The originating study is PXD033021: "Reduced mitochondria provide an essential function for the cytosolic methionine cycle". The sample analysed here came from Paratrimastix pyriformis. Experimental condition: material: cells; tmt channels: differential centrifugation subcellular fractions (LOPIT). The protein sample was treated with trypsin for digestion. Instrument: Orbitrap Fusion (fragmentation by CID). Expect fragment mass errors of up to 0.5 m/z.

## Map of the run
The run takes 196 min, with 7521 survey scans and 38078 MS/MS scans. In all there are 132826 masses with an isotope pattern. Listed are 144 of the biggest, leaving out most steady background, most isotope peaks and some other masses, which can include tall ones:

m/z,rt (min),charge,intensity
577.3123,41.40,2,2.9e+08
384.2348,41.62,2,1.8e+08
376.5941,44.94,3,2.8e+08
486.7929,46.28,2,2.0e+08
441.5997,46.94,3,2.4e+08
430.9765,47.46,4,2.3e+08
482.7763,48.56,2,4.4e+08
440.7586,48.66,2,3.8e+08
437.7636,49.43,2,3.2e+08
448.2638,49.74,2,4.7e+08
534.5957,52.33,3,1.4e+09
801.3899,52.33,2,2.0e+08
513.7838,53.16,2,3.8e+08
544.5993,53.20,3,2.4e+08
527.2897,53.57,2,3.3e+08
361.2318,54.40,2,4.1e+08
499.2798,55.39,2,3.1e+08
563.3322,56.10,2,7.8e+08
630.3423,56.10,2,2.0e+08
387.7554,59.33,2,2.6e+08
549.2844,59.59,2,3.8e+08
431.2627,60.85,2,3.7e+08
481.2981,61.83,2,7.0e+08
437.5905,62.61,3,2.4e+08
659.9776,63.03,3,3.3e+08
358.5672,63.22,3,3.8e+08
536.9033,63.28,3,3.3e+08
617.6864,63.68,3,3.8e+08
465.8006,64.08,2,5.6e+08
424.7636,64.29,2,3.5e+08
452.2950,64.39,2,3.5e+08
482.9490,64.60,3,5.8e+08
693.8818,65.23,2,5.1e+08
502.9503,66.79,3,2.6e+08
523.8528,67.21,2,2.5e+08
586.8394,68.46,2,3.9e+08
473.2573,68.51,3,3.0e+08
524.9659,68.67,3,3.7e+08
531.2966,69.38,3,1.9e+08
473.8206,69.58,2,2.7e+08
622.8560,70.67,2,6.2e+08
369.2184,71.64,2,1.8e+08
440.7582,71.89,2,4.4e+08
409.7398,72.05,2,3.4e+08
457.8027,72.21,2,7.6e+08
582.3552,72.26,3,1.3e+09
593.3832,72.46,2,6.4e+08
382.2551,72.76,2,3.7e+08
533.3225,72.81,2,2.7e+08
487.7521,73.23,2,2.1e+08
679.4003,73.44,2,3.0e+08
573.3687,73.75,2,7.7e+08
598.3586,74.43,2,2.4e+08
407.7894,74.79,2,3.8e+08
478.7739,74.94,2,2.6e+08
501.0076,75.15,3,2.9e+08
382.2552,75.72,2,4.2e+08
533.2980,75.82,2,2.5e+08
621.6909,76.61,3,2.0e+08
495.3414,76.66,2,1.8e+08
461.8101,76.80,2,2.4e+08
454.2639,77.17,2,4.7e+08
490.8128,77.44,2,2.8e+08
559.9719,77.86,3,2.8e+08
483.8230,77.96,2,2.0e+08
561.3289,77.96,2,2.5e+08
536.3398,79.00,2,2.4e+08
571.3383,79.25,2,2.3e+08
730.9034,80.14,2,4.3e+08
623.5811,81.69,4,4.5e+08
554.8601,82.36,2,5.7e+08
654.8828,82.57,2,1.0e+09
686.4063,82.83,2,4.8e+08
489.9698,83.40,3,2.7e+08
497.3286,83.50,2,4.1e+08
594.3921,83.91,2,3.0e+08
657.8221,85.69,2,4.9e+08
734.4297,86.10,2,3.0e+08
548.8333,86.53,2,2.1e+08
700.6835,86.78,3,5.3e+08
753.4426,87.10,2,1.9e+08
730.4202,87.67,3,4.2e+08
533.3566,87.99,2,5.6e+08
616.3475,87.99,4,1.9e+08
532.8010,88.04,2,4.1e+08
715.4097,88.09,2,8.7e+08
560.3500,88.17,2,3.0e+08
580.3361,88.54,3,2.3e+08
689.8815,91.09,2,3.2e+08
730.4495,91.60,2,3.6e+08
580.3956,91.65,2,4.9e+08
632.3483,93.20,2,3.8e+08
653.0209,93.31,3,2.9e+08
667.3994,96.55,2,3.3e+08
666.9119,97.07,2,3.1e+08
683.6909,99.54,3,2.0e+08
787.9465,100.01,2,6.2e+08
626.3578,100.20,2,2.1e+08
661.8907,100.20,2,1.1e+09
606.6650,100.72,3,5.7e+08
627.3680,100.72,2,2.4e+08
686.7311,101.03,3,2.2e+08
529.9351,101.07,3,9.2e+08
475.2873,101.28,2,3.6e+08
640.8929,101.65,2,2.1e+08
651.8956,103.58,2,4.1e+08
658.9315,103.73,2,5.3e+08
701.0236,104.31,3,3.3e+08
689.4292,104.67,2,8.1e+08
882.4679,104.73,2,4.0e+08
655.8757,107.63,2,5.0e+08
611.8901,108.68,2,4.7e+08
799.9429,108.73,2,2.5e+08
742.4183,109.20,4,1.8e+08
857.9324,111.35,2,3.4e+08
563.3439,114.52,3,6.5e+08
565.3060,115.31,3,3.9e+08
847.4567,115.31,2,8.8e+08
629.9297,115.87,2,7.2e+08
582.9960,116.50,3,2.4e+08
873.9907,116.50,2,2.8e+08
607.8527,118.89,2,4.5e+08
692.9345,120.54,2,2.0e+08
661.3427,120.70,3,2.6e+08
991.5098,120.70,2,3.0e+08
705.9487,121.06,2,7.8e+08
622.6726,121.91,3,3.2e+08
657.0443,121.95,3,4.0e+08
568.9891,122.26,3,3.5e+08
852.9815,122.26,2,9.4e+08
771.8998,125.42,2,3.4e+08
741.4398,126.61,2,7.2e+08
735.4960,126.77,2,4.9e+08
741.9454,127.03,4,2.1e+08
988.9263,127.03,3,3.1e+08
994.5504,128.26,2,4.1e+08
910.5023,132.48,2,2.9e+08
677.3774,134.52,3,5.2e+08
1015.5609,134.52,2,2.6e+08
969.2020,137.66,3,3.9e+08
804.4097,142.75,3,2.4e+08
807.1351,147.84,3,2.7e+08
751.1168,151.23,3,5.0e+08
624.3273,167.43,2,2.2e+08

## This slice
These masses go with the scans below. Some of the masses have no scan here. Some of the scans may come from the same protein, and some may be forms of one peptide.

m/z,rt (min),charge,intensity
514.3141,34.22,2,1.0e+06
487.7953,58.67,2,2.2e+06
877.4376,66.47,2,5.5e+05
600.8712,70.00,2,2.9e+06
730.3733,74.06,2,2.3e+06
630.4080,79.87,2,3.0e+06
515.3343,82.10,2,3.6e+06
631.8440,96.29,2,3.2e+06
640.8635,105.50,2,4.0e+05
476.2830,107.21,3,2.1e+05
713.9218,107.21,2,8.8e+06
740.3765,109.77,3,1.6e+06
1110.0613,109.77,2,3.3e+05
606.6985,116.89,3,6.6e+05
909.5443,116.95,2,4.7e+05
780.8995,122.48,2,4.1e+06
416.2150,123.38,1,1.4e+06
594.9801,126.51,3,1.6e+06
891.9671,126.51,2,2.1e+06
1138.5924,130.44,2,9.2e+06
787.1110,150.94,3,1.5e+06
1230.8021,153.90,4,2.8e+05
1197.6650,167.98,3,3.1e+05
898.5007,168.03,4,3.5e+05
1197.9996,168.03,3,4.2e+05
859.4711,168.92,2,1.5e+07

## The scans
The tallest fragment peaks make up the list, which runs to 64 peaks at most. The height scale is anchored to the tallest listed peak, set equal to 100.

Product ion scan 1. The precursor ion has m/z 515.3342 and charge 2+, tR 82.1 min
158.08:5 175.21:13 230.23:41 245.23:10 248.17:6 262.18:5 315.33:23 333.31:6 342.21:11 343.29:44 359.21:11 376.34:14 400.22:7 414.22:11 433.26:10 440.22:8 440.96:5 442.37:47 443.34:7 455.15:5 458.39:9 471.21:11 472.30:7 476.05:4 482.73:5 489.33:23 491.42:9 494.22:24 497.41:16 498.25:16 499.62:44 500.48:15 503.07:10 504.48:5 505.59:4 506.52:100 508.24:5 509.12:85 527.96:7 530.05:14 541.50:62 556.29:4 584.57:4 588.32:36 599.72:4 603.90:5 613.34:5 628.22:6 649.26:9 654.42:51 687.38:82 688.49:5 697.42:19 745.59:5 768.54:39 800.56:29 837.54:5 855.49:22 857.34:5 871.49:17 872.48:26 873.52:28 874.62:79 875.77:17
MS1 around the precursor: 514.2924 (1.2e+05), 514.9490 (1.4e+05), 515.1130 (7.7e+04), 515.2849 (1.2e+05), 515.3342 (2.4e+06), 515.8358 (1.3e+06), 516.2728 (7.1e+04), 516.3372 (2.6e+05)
Call: (tmt)-LVVLNSR, 99%
Source protein: N-acetyl-D-glucosamine kinase (PAPYR_4135, A0ABQ8UMP5)
What each peak is:
mz,ion
175.21,y1
262.18,y2
376.34,y3
489.33,y4
588.32,y5
687.38,y6
343.29,b1
442.37,b2
541.50,b3
654.42,b4
768.54,b5
855.49,b6
158.08,y1-NH3
359.21,y3-NH3
837.54,b6-H2O
315.33,a1
414.22,a2
245.23,y4²⁺ or y2-NH3
506.52,prec-H2O²⁺
443.34,b2 13C
688.49,y6 13C

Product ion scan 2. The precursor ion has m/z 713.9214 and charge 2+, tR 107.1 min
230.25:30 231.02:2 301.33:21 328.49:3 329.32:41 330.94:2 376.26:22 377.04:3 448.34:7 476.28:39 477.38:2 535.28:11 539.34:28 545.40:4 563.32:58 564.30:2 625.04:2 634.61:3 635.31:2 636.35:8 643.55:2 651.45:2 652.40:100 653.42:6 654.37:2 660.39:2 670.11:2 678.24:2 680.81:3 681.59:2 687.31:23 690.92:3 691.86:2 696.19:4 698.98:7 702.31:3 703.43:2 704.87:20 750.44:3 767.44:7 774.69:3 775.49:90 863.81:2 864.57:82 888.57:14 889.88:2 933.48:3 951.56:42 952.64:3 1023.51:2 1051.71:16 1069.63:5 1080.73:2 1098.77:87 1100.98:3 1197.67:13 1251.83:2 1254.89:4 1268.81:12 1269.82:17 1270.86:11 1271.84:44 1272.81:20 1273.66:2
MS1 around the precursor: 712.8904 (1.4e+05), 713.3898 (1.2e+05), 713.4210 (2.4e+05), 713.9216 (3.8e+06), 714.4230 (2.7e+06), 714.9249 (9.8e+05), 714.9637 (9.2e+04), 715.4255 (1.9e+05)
Call: (tmt)-VFSPDIYK(tmt), 99%
Source protein: N-acetyl-D-glucosamine kinase (PAPYR_4135, A0ABQ8UMP5)
What each peak is:
mz,ion
376.26,y1
539.34,y2
652.40,y3
767.44,y4
864.57,y5
951.56,y6
1098.77,y7
329.32,b1
563.32,b3
660.39,b4
775.49,b5
888.57,b6
1051.71,b7
750.44,y4-NH3
933.48,y6-H2O
1080.73,y7-H2O
545.40,b3-H2O
301.33,a1
448.34,a2
535.28,a3
476.28,b2 or y6²⁺
704.87,prec-H2O²⁺
564.30,b3 13C
653.42,y3 13C
952.64,y6 13C

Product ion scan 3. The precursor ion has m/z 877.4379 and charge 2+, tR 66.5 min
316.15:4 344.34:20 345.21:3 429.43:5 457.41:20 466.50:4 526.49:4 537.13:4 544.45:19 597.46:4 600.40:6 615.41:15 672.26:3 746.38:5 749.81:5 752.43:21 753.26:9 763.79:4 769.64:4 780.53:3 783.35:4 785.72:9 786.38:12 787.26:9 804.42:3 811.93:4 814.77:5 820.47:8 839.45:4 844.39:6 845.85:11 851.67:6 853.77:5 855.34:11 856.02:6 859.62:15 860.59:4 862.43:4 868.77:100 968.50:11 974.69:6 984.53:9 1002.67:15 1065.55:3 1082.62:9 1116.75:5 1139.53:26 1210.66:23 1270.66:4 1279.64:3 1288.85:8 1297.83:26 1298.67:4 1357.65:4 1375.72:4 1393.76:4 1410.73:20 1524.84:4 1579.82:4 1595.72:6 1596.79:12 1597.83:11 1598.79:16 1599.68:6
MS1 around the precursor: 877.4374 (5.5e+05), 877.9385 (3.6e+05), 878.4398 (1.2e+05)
Call: (tmt)-NLSAGNSENTASFGR, 99%
Source protein: Vacuolar protein 8 (PAPYR_12630, A0ABQ8U1J7)
What each peak is:
mz,ion
752.43,y7
968.50,y9
1082.62,y10
1139.53,y11
1210.66,y12
1297.83,y13
1410.73,y14
344.34,b1
457.41,b2
544.45,b3
615.41,b4
786.38,b6
1002.67,b8
1116.75,b9
1288.85,b11
1375.72,b12
1579.82,b14
1065.55,y10-NH3
1279.64,y13-H2O
1393.76,y14-NH3
526.49,b3-H2O
597.46,b4-H2O
769.64,b6-NH3
984.53,b8-H2O
1270.66,b11-H2O
429.43,a2
974.69,a8
868.77,prec-H2O²⁺
753.26,y7 13C
1298.67,y13 13C

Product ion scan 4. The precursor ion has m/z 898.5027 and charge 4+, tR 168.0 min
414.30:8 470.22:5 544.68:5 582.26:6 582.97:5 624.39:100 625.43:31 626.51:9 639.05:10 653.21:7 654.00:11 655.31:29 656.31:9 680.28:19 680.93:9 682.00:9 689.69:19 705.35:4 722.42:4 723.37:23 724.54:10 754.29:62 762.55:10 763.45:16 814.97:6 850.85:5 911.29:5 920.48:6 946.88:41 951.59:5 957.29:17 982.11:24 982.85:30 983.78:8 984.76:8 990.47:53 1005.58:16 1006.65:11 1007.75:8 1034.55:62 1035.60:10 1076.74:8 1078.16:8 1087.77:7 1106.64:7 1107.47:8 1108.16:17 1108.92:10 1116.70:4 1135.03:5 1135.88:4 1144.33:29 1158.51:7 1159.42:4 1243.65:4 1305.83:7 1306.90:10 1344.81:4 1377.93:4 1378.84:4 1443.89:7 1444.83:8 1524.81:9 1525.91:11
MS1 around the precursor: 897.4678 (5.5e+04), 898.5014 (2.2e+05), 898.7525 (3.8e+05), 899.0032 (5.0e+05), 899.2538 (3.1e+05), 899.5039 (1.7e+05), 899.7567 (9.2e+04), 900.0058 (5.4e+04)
Call: (tmt)-EAPQPPASVGLTFPAQAAPLLPGEADLVPLPAAR, 90%
Source protein: Fibronectin type-III domain-containing protein (PAPYR_7668, A0ABQ8UGD9)
What each peak is:
mz,ion
414.30,y4
624.39,y6
723.37,y7
951.59,y9
1305.83,y13
814.97,y16²⁺
1034.55,y21²⁺
1107.47,y22²⁺
655.31,b4
920.48,b7
1106.64,b9
639.05,b11²⁺
1524.81,b13
946.88,b17²⁺
982.11,b18²⁺
705.35,y7-H2O
1005.58,y10-NH3
990.47,b8-NH3
1078.16,b20-H2O²⁺
625.43,y6 13C
656.31,b4 13C
724.54,y7 13C
1006.65,y10-NH3 13C

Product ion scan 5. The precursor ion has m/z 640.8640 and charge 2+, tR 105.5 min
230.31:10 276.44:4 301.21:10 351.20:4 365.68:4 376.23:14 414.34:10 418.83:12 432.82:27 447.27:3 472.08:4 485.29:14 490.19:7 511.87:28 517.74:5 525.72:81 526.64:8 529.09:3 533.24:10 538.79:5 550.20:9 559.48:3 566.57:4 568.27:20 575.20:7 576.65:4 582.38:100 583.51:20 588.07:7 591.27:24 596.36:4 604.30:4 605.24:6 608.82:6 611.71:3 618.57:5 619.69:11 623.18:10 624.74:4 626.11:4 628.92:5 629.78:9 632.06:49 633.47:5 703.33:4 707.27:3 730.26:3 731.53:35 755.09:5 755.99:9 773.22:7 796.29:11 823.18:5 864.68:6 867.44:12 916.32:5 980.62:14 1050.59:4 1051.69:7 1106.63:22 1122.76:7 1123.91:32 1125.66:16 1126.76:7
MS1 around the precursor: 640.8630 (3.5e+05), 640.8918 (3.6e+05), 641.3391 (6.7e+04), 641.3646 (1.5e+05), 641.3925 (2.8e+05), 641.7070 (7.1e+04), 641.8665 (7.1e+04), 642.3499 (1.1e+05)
Call: (tmt)-ALAFVPYDR, 90%
Source protein: SET domain-containing protein (PAPYR_9219, A0ABQ8U8T4)
What each peak is:
mz,ion
550.20,y4
796.29,y6
867.44,y7
980.62,y8
301.21,b1
414.34,b2
485.29,b3
731.53,b5
1106.63,b8
533.24,y4-NH3
632.06,prec-H2O²⁺

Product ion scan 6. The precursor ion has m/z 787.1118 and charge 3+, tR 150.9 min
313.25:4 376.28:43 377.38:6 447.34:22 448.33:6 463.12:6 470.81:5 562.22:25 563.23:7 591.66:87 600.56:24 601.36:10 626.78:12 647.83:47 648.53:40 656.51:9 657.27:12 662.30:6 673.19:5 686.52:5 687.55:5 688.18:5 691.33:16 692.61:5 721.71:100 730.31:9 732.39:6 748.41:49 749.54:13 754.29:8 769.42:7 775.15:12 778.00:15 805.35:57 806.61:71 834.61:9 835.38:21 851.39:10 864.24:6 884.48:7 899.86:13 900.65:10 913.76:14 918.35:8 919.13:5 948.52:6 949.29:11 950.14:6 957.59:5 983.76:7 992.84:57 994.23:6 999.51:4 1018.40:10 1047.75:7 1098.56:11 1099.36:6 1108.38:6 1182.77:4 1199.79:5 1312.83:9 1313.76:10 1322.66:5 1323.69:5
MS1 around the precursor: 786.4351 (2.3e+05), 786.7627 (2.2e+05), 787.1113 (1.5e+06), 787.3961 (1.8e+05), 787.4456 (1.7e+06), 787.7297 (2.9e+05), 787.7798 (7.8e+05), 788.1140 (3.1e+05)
Call: (tmt)-TFLPPVDVTIELGGEDAK(tmt), 99%
Source protein: N-acetyl-D-glucosamine kinase (PAPYR_4135, A0ABQ8UMP5)
What each peak is:
mz,ion
376.28,y1
447.34,y2
562.22,y3
691.33,y4
748.41,y5
805.35,y6
918.35,y7
884.48,b6
999.51,b7
1098.56,b8
1199.79,b9
600.56,b9²⁺
1312.83,b10
657.27,b10²⁺
721.71,b11²⁺
778.00,b12²⁺
806.61,b13²⁺
835.38,b14²⁺
899.86,b15²⁺
992.84,b17²⁺
591.66,b9-H2O²⁺
647.83,b10-H2O²⁺
377.38,y1 13C
448.33,y2 13C
563.23,y3 13C
749.54,y5 13C

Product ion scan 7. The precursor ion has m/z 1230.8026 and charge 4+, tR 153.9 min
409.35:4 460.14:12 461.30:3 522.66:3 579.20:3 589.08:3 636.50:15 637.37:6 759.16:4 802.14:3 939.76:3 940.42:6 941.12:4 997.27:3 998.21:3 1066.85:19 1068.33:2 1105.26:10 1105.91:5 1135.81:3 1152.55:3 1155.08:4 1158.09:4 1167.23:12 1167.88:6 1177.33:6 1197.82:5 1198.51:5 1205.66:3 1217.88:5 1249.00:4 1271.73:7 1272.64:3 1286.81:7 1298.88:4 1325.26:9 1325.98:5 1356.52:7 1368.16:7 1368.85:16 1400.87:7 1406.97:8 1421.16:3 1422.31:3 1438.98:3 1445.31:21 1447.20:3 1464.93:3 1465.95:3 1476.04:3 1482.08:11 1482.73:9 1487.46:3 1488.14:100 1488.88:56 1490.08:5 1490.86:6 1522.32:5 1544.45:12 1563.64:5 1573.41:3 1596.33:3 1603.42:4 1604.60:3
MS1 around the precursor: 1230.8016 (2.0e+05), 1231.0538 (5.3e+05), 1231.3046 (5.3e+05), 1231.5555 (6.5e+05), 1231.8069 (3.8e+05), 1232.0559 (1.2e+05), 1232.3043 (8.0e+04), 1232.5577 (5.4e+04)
Call: (tmt)-K(tmt)TELILDPFSLYNEDDEDDEK(tmt)DGEDEDDEDDEPAGTD, 99%
Source protein: Template-activating factor I (PAPYR_10315, A0ABQ8U934)
What each peak is:
mz,ion
460.14,y5
589.08,y6
1422.31,y13
409.35,b3²⁺
1271.73,b7
636.50,b7²⁺
1368.85,b8
1298.88,b18²⁺
1066.85,b21³⁺
1167.23,b24³⁺
1325.26,b28³⁺
1488.14,b32³⁺
1105.26,y18²⁺ or b22³⁺
461.30,y5 13C
1272.64,b7 13C

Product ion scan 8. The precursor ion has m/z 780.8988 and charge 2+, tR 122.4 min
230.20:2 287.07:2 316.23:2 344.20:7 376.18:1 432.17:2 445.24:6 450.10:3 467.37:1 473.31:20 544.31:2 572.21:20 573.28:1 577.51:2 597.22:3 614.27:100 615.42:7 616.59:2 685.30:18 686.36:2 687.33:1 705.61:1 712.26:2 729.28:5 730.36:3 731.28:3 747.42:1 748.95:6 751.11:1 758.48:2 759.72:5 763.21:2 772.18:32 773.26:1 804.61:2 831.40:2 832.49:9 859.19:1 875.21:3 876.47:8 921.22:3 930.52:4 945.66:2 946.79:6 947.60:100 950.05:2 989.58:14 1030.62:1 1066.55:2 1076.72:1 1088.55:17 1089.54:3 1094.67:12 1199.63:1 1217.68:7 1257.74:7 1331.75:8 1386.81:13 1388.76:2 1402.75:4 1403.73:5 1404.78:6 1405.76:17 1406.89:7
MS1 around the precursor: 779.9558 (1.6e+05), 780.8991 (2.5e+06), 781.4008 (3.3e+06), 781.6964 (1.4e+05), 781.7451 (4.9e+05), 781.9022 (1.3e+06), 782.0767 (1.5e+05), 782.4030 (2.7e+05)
Call: (tmt)-NEVLFDFYER, 99%
Source protein: N-acetyl-D-glucosamine kinase (PAPYR_4135, A0ABQ8UMP5)
What each peak is:
mz,ion
614.27,y4
729.28,y5
876.47,y6
989.58,y7
1088.55,y8
1217.68,y9
344.20,b1
473.31,b2
572.21,b3
685.30,b4
832.49,b5
947.60,b6
1094.67,b7
1257.74,b8
1386.81,b9
597.22,y4-NH3
712.26,y5-NH3
930.52,b6-NH3
445.24,a2
544.31,a3
772.18,prec-H2O²⁺
573.28,b3 13C
615.42,y4 13C
686.36,b4 13C
730.36,y5 13C
1089.54,y8 13C

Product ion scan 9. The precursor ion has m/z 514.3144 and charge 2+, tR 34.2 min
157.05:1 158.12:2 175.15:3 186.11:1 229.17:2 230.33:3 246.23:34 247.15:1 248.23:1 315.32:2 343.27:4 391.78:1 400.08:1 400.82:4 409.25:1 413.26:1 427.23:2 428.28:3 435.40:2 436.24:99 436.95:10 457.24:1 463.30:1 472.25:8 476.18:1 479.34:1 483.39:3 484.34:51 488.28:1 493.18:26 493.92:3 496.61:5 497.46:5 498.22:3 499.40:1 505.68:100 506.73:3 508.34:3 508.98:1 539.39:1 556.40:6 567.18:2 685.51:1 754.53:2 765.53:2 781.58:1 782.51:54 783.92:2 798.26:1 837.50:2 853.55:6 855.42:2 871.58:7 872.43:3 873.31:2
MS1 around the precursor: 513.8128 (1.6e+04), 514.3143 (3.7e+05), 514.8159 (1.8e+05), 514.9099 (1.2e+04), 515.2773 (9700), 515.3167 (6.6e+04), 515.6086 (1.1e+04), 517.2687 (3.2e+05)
Call: (tmt)-LGRPEAR, 55%
Source protein: N-acetyl-D-glucosamine kinase (PAPYR_4135, A0ABQ8UMP5), if the peptide is right
What each peak is:
mz,ion
175.15,y1
246.23,y2
472.25,y4
343.27,b1
556.40,b3
782.51,b5
853.55,b6
765.53,b5-NH3
505.68,prec-H2O²⁺

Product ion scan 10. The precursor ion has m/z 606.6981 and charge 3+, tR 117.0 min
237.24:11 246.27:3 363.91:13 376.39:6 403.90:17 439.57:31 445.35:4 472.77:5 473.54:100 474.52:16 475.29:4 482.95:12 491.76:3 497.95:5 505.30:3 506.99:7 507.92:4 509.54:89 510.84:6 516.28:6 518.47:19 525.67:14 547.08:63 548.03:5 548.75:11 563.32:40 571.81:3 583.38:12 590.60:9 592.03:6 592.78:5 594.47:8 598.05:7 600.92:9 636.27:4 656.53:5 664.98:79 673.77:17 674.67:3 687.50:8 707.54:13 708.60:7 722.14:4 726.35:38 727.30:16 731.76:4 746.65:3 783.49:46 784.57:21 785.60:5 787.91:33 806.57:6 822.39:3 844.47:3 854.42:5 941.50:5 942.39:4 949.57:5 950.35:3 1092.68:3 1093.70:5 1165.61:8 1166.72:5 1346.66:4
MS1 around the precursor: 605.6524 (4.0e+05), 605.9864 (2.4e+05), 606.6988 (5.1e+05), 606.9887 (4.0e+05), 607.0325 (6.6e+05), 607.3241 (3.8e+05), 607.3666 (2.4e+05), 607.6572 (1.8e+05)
Call: (tmt)-LPPGIVASAGPIAQAAR, 99%
Source protein: PH domain-containing protein (PAPYR_1383, A0ABQ8UWR7)
What each peak is:
mz,ion
246.27,y2
445.35,y4
516.28,y5
726.35,y7
363.91,y7²⁺
783.49,y8
854.42,y9
941.50,y10
506.99,y11²⁺
594.47,b4
707.54,b5
806.57,b6
403.90,b6²⁺
439.57,b7²⁺
482.95,b8²⁺
518.47,b9²⁺
1092.68,b10
547.08,b10²⁺
687.50,b13²⁺
1093.70,y12-H2O
509.54,a3 or b9-H2O²⁺
600.92,prec-H2O³⁺
708.60,b5 13C
727.30,y7 13C
784.57,y8 13C

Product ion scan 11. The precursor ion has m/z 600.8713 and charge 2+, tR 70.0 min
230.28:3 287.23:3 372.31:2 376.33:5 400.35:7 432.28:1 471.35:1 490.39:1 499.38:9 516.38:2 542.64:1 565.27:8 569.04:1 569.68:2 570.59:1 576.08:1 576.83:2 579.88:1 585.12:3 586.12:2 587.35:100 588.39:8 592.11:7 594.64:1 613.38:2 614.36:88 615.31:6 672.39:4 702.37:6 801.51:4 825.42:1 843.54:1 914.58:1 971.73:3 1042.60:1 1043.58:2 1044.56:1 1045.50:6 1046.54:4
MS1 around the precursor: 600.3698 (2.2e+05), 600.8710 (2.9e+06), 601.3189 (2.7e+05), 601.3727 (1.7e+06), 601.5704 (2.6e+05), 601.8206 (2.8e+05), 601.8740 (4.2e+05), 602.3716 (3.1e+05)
Call: (tmt)-GLVDPNK(tmt), 65%; alternatively (tmt)-GIVDPNK(tmt), 35%
These differ only by I and L, which have the same mass.
Source protein: N-acetyl-D-glucosamine kinase (PAPYR_4135, A0ABQ8UMP5)
What each peak is (first sequence):
mz,ion
376.33,y1
490.39,y2
587.35,y3
702.37,y4
801.51,y5
287.23,b1
400.35,b2
499.38,b3
614.36,b4
372.31,a2
592.11,prec-H2O²⁺
588.39,y3 13C
615.31,b4 13C

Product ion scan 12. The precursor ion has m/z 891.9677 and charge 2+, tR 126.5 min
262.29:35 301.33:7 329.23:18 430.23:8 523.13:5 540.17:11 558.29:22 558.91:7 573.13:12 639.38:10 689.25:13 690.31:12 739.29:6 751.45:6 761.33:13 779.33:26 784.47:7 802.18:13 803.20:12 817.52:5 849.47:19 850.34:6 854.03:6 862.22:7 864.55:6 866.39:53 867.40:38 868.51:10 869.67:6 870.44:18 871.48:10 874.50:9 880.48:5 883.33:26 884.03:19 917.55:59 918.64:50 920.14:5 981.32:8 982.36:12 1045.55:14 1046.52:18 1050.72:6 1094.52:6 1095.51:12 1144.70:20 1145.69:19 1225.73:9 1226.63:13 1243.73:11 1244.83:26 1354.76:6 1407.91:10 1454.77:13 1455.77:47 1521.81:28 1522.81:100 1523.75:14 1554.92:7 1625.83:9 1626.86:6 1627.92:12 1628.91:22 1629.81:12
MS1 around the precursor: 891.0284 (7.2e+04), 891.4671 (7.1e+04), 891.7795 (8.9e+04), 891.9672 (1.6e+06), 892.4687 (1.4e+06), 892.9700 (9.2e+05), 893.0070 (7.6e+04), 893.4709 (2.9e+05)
Call: (tmt)-VTQMLDQVVYDSR, 99%
Source protein: N-acetyl-D-glucosamine kinase (PAPYR_4135, A0ABQ8UMP5)
What each peak is:
mz,ion
262.29,y2
540.17,y4
639.38,y5
866.39,y7
981.32,y8
1094.52,y9
1454.77,y12
329.23,b1
430.23,b2
558.29,b3
689.25,b4
917.55,b6
1045.55,b7
1144.70,b8
1243.73,b9
1521.81,b11
523.13,y4-NH3
849.47,y7-NH3
784.47,b5-H2O
1226.63,b9-NH3
301.33,a1
1225.73,y10 or b9-H2O
850.34,y7-NH3 13C

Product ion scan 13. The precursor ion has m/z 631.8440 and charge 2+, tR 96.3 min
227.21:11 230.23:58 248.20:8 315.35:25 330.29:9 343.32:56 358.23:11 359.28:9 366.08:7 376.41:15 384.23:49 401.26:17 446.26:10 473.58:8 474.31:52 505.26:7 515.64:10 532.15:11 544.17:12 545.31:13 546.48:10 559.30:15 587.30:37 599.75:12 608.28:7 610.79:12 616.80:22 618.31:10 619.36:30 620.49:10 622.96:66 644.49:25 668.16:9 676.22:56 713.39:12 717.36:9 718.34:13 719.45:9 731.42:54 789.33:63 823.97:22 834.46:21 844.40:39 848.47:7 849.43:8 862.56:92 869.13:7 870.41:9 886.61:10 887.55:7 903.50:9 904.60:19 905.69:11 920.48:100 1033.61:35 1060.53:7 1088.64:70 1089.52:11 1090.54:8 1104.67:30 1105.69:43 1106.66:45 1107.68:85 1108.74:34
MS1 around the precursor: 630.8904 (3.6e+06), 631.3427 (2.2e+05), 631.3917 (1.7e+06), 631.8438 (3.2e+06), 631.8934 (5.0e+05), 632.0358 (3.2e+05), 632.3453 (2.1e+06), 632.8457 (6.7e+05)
Call: (tmt)-LMLGSMPER, 99%
Source protein: N-acetyl-D-glucosamine kinase (PAPYR_4135, A0ABQ8UMP5)
What each peak is:
mz,ion
401.26,y3
619.36,y5
676.22,y6
789.33,y7
920.48,y8
343.32,b1
474.31,b2
587.30,b3
644.49,b4
731.42,b5
862.56,b6
1088.64,b8
384.23,y3-NH3
713.39,b5-H2O
315.35,a1
446.26,a2
559.30,a3
1060.53,a8
622.96,prec-H2O²⁺
620.49,y5 13C
1089.52,b8 13C

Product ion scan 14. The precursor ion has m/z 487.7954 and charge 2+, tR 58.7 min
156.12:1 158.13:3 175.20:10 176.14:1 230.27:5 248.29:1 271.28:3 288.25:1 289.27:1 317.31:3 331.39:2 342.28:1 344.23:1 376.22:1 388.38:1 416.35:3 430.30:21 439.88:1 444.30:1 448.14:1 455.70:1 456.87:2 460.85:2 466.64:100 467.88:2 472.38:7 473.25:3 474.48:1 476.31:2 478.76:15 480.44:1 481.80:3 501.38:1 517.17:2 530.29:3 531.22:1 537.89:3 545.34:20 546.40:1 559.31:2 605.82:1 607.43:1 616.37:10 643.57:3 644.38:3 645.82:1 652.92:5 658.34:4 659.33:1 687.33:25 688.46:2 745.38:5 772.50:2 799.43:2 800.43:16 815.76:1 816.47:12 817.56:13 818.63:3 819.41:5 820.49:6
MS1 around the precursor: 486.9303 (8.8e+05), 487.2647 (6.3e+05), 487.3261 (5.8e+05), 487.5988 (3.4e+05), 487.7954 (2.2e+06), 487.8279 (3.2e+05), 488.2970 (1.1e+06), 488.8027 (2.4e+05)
Call: (tmt)-SVEAALR, 90%
Source protein: Fibronectin type-III domain-containing protein (PAPYR_7668, A0ABQ8UGD9)
What each peak is:
mz,ion
175.20,y1
430.30,y4
658.34,y6
317.31,b1
416.35,b2
545.34,b3
616.37,b4
687.33,b5
800.43,b6
158.13,y1-NH3
478.76,prec-H2O²⁺
546.40,b3 13C
659.33,y6 13C
688.46,b5 13C

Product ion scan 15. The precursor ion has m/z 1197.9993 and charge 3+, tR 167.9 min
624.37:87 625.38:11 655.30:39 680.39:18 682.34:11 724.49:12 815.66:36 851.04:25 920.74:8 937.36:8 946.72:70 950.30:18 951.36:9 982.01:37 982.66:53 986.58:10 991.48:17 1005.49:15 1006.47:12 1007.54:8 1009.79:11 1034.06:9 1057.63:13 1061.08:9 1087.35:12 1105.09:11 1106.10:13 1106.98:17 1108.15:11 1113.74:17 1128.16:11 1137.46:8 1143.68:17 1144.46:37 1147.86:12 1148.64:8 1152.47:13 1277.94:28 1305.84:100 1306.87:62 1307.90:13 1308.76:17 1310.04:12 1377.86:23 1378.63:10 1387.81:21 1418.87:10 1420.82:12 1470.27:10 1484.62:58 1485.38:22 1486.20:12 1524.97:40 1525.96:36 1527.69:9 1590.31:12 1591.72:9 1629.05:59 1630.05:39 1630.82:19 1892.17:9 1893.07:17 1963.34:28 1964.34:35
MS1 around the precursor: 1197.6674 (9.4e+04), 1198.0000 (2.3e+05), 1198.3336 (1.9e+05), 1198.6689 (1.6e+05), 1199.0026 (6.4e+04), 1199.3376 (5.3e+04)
Call: (tmt)-EAPQPPASVGLTFPAQAAPLLPGEADLVPLPAAR picked at isotope +1, 85%
Source protein: Fibronectin type-III domain-containing protein (PAPYR_7668, A0ABQ8UGD9)
What each peak is:
mz,ion
624.37,y6
1305.84,y13
1418.87,y14
1629.05,y16
950.30,y19²⁺
1034.06,y21²⁺
655.30,b4
920.74,b7
1377.86,b12
1524.97,b13
1892.17,b17
946.72,b17²⁺
1963.34,b18
982.01,b18²⁺
1087.35,b20²⁺
1143.68,b21²⁺
1484.62,b28²⁺
724.49,a5
625.38,y6 13C
1306.87,y13 13C
1525.96,b13 13C
1630.05,y16 13C
1964.34,b18 13C

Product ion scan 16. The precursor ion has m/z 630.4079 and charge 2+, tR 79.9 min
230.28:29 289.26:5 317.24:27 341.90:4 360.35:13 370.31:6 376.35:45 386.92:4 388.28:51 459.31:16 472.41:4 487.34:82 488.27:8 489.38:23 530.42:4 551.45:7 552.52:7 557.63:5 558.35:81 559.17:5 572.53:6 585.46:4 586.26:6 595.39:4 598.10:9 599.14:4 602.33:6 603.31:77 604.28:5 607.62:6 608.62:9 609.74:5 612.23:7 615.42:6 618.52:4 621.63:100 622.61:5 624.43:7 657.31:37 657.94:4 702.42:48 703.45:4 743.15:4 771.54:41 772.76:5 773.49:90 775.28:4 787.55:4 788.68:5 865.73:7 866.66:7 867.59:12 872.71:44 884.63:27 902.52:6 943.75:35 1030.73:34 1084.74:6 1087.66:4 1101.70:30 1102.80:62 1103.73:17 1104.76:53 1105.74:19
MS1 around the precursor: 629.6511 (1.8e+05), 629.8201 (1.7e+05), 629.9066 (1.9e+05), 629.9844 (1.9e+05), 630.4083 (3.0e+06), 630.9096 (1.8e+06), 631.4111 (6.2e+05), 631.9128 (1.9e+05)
Call: (tmt)-SAVAVNLK(tmt), 99%
Source protein: Intraflagellar transport protein 56 (PAPYR_3056, A0ABQ8URU3)
What each peak is:
mz,ion
376.35,y1
489.38,y2
603.31,y3
702.42,y4
773.49,y5
872.71,y6
943.75,y7
317.24,b1
388.28,b2
487.34,b3
558.35,b4
657.31,b5
771.54,b6
884.63,b7
585.46,y3-H2O
370.31,b2-H2O
867.59,b7-NH3
289.26,a1
360.35,a2
459.31,a3
530.42,a4
621.63,prec-H2O²⁺
488.27,b3 13C
559.17,b4 13C
604.28,y3 13C
703.45,y4 13C

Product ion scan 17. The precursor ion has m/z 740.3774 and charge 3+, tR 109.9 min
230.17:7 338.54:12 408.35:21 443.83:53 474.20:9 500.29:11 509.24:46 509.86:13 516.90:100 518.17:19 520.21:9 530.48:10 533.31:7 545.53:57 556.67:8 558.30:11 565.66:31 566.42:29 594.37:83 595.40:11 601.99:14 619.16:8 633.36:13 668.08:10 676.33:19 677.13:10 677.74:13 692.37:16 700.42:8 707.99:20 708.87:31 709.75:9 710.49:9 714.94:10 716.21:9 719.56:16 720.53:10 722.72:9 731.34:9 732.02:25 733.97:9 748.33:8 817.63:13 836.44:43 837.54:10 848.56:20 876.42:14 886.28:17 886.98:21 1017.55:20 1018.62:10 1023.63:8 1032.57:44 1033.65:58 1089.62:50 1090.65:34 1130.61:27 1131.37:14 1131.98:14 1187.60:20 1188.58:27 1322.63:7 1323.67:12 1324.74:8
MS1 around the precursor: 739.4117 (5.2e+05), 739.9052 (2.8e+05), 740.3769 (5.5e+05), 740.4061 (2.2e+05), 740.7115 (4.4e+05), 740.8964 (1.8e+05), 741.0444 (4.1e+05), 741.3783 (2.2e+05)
Call: (tmt)-EAQQEAMLGPVC(cam)PLQYR, 99%
Source protein: Intraflagellar transport protein 56 (PAPYR_3056, A0ABQ8URU3)
What each peak is:
mz,ion
676.33,y5
836.44,y6
1032.57,y8
516.90,y8²⁺
1089.62,y9
545.53,y9²⁺
601.99,y10²⁺
558.30,b3
443.83,b6²⁺
1017.55,b7
509.24,b7²⁺
1130.61,b8
565.66,b8²⁺
1187.60,b9
594.37,b9²⁺
692.37,b11²⁺
677.13,y5 13C
837.54,y6 13C
1018.62,b7 13C
1090.65,y9 13C

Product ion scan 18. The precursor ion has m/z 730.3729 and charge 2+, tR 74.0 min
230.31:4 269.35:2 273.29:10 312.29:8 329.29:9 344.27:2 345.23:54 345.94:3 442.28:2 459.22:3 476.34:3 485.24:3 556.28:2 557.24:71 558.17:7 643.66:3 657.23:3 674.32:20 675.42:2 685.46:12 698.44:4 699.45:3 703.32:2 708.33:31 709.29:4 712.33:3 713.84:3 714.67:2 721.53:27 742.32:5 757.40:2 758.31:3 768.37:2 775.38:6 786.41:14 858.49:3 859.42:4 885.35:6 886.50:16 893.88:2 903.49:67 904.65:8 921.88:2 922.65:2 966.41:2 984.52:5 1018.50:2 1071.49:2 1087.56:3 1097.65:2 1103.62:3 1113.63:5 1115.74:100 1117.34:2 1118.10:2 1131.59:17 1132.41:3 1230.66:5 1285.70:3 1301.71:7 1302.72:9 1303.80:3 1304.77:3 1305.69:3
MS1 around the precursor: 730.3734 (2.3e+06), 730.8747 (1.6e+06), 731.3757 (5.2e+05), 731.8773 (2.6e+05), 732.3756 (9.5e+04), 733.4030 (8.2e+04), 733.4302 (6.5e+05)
Call: (tmt)-DPDQTPTFPGR, 99%
Source protein: Fibronectin type-III domain-containing protein (PAPYR_7668, A0ABQ8UGD9)
What each peak is:
mz,ion
329.29,y3
476.34,y4
674.32,y6
775.38,y7
903.49,y8
1018.50,y9
1115.74,y10
345.23,b1
442.28,b2
557.24,b3
685.46,b4
786.41,b5
984.52,b7
1131.59,b8
1285.70,b10
312.29,y3-NH3
459.22,y4-NH3
757.40,y7-H2O
885.35,y8-H2O
886.50,y8-NH3
1097.65,y10-H2O
768.37,b5-H2O
966.41,b7-H2O
1113.63,b8-H2O
1103.62,a8
721.53,prec-H2O²⁺
558.17,b3 13C
675.42,y6 13C
904.65,y8 13C
1132.41,b8 13C

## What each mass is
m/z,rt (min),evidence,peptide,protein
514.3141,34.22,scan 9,(tmt)-LGRPEAR (uncertain),"N-acetyl-D-glucosamine kinase (A0ABQ8UMP5), if the peptide is right"
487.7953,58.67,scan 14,(tmt)-SVEAALR,Fibronectin type-III domain-containing protein (A0ABQ8UGD9)
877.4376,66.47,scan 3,(tmt)-NLSAGNSENTASFGR,Vacuolar protein 8 (A0ABQ8U1J7)
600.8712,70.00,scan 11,(tmt)-GLVDPNK(tmt) (I or L uncertain),N-acetyl-D-glucosamine kinase (A0ABQ8UMP5)
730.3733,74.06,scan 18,(tmt)-DPDQTPTFPGR,Fibronectin type-III domain-containing protein (A0ABQ8UGD9)
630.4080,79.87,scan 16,(tmt)-SAVAVNLK(tmt),Intraflagellar transport protein 56 (A0ABQ8URU3)
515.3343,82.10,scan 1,(tmt)-LVVLNSR,N-acetyl-D-glucosamine kinase (A0ABQ8UMP5)
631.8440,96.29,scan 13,(tmt)-LMLGSMPER,N-acetyl-D-glucosamine kinase (A0ABQ8UMP5)
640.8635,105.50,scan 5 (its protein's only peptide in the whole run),(tmt)-ALAFVPYDR,SET domain-containing protein (A0ABQ8U8T4) (rests on one peptide)
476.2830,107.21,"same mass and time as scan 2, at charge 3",(tmt)-VFSPDIYK(tmt),N-acetyl-D-glucosamine kinase (A0ABQ8UMP5)
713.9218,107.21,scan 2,(tmt)-VFSPDIYK(tmt),N-acetyl-D-glucosamine kinase (A0ABQ8UMP5)
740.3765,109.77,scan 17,(tmt)-EAQQEAMLGPVC(cam)PLQYR,Intraflagellar transport protein 56 (A0ABQ8URU3)
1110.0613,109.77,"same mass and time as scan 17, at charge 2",(tmt)-EAQQEAMLGPVC(cam)PLQYR,Intraflagellar transport protein 56 (A0ABQ8URU3)
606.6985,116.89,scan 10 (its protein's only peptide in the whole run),(tmt)-LPPGIVASAGPIAQAAR,PH domain-containing protein (A0ABQ8UWR7) (rests on one peptide)
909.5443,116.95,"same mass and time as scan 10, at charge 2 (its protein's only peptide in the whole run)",(tmt)-LPPGIVASAGPIAQAAR,PH domain-containing protein (A0ABQ8UWR7) (rests on one peptide)
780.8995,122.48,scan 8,(tmt)-NEVLFDFYER,N-acetyl-D-glucosamine kinase (A0ABQ8UMP5)
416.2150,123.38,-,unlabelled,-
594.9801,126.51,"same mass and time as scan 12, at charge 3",(tmt)-VTQMLDQVVYDSR,N-acetyl-D-glucosamine kinase (A0ABQ8UMP5)
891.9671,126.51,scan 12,(tmt)-VTQMLDQVVYDSR,N-acetyl-D-glucosamine kinase (A0ABQ8UMP5)
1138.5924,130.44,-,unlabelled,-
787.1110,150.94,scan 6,(tmt)-TFLPPVDVTIELGGEDAK(tmt),N-acetyl-D-glucosamine kinase (A0ABQ8UMP5)
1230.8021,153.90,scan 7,(tmt)-K(tmt)TELILDPFSLYNEDDEDDEK(tmt)DGEDEDDEDDEPAGTD,Template-activating factor I (A0ABQ8U934)
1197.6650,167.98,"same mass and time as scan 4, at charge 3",(tmt)-EAPQPPASVGLTFPAQAAPLLPGEADLVPLPAAR,Fibronectin type-III domain-containing protein (A0ABQ8UGD9)
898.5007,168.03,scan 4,(tmt)-EAPQPPASVGLTFPAQAAPLLPGEADLVPLPAAR,Fibronectin type-III domain-containing protein (A0ABQ8UGD9)
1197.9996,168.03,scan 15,(tmt)-EAPQPPASVGLTFPAQAAPLLPGEADLVPLPAAR picked at isotope +1,Fibronectin type-III domain-containing protein (A0ABQ8UGD9)
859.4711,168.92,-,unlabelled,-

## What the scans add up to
- Scans 1, 2, 6, 8, 11, 12 and 13: 7 peptides of N-acetyl-D-glucosamine kinase (PAPYR_4135, A0ABQ8UMP5). These scans cover residues 61-77, 127-144, 702-709, 991-1003, 1239-1245 and 1559-1567 of its 1728 residues. Scan 9 may belong here too.
- Scans 4, 14, 15 and 18: 3 peptides of Fibronectin type-III domain-containing protein (PAPYR_7668, A0ABQ8UGD9). These scans cover residues 370-403, 517-527 and 756-762 of its 1288 residues.
- Scans 16 and 17: 2 peptides of Intraflagellar transport protein 56 (PAPYR_3056, A0ABQ8URU3). These scans cover residues 112-128 and 226-233 of its 581 residues.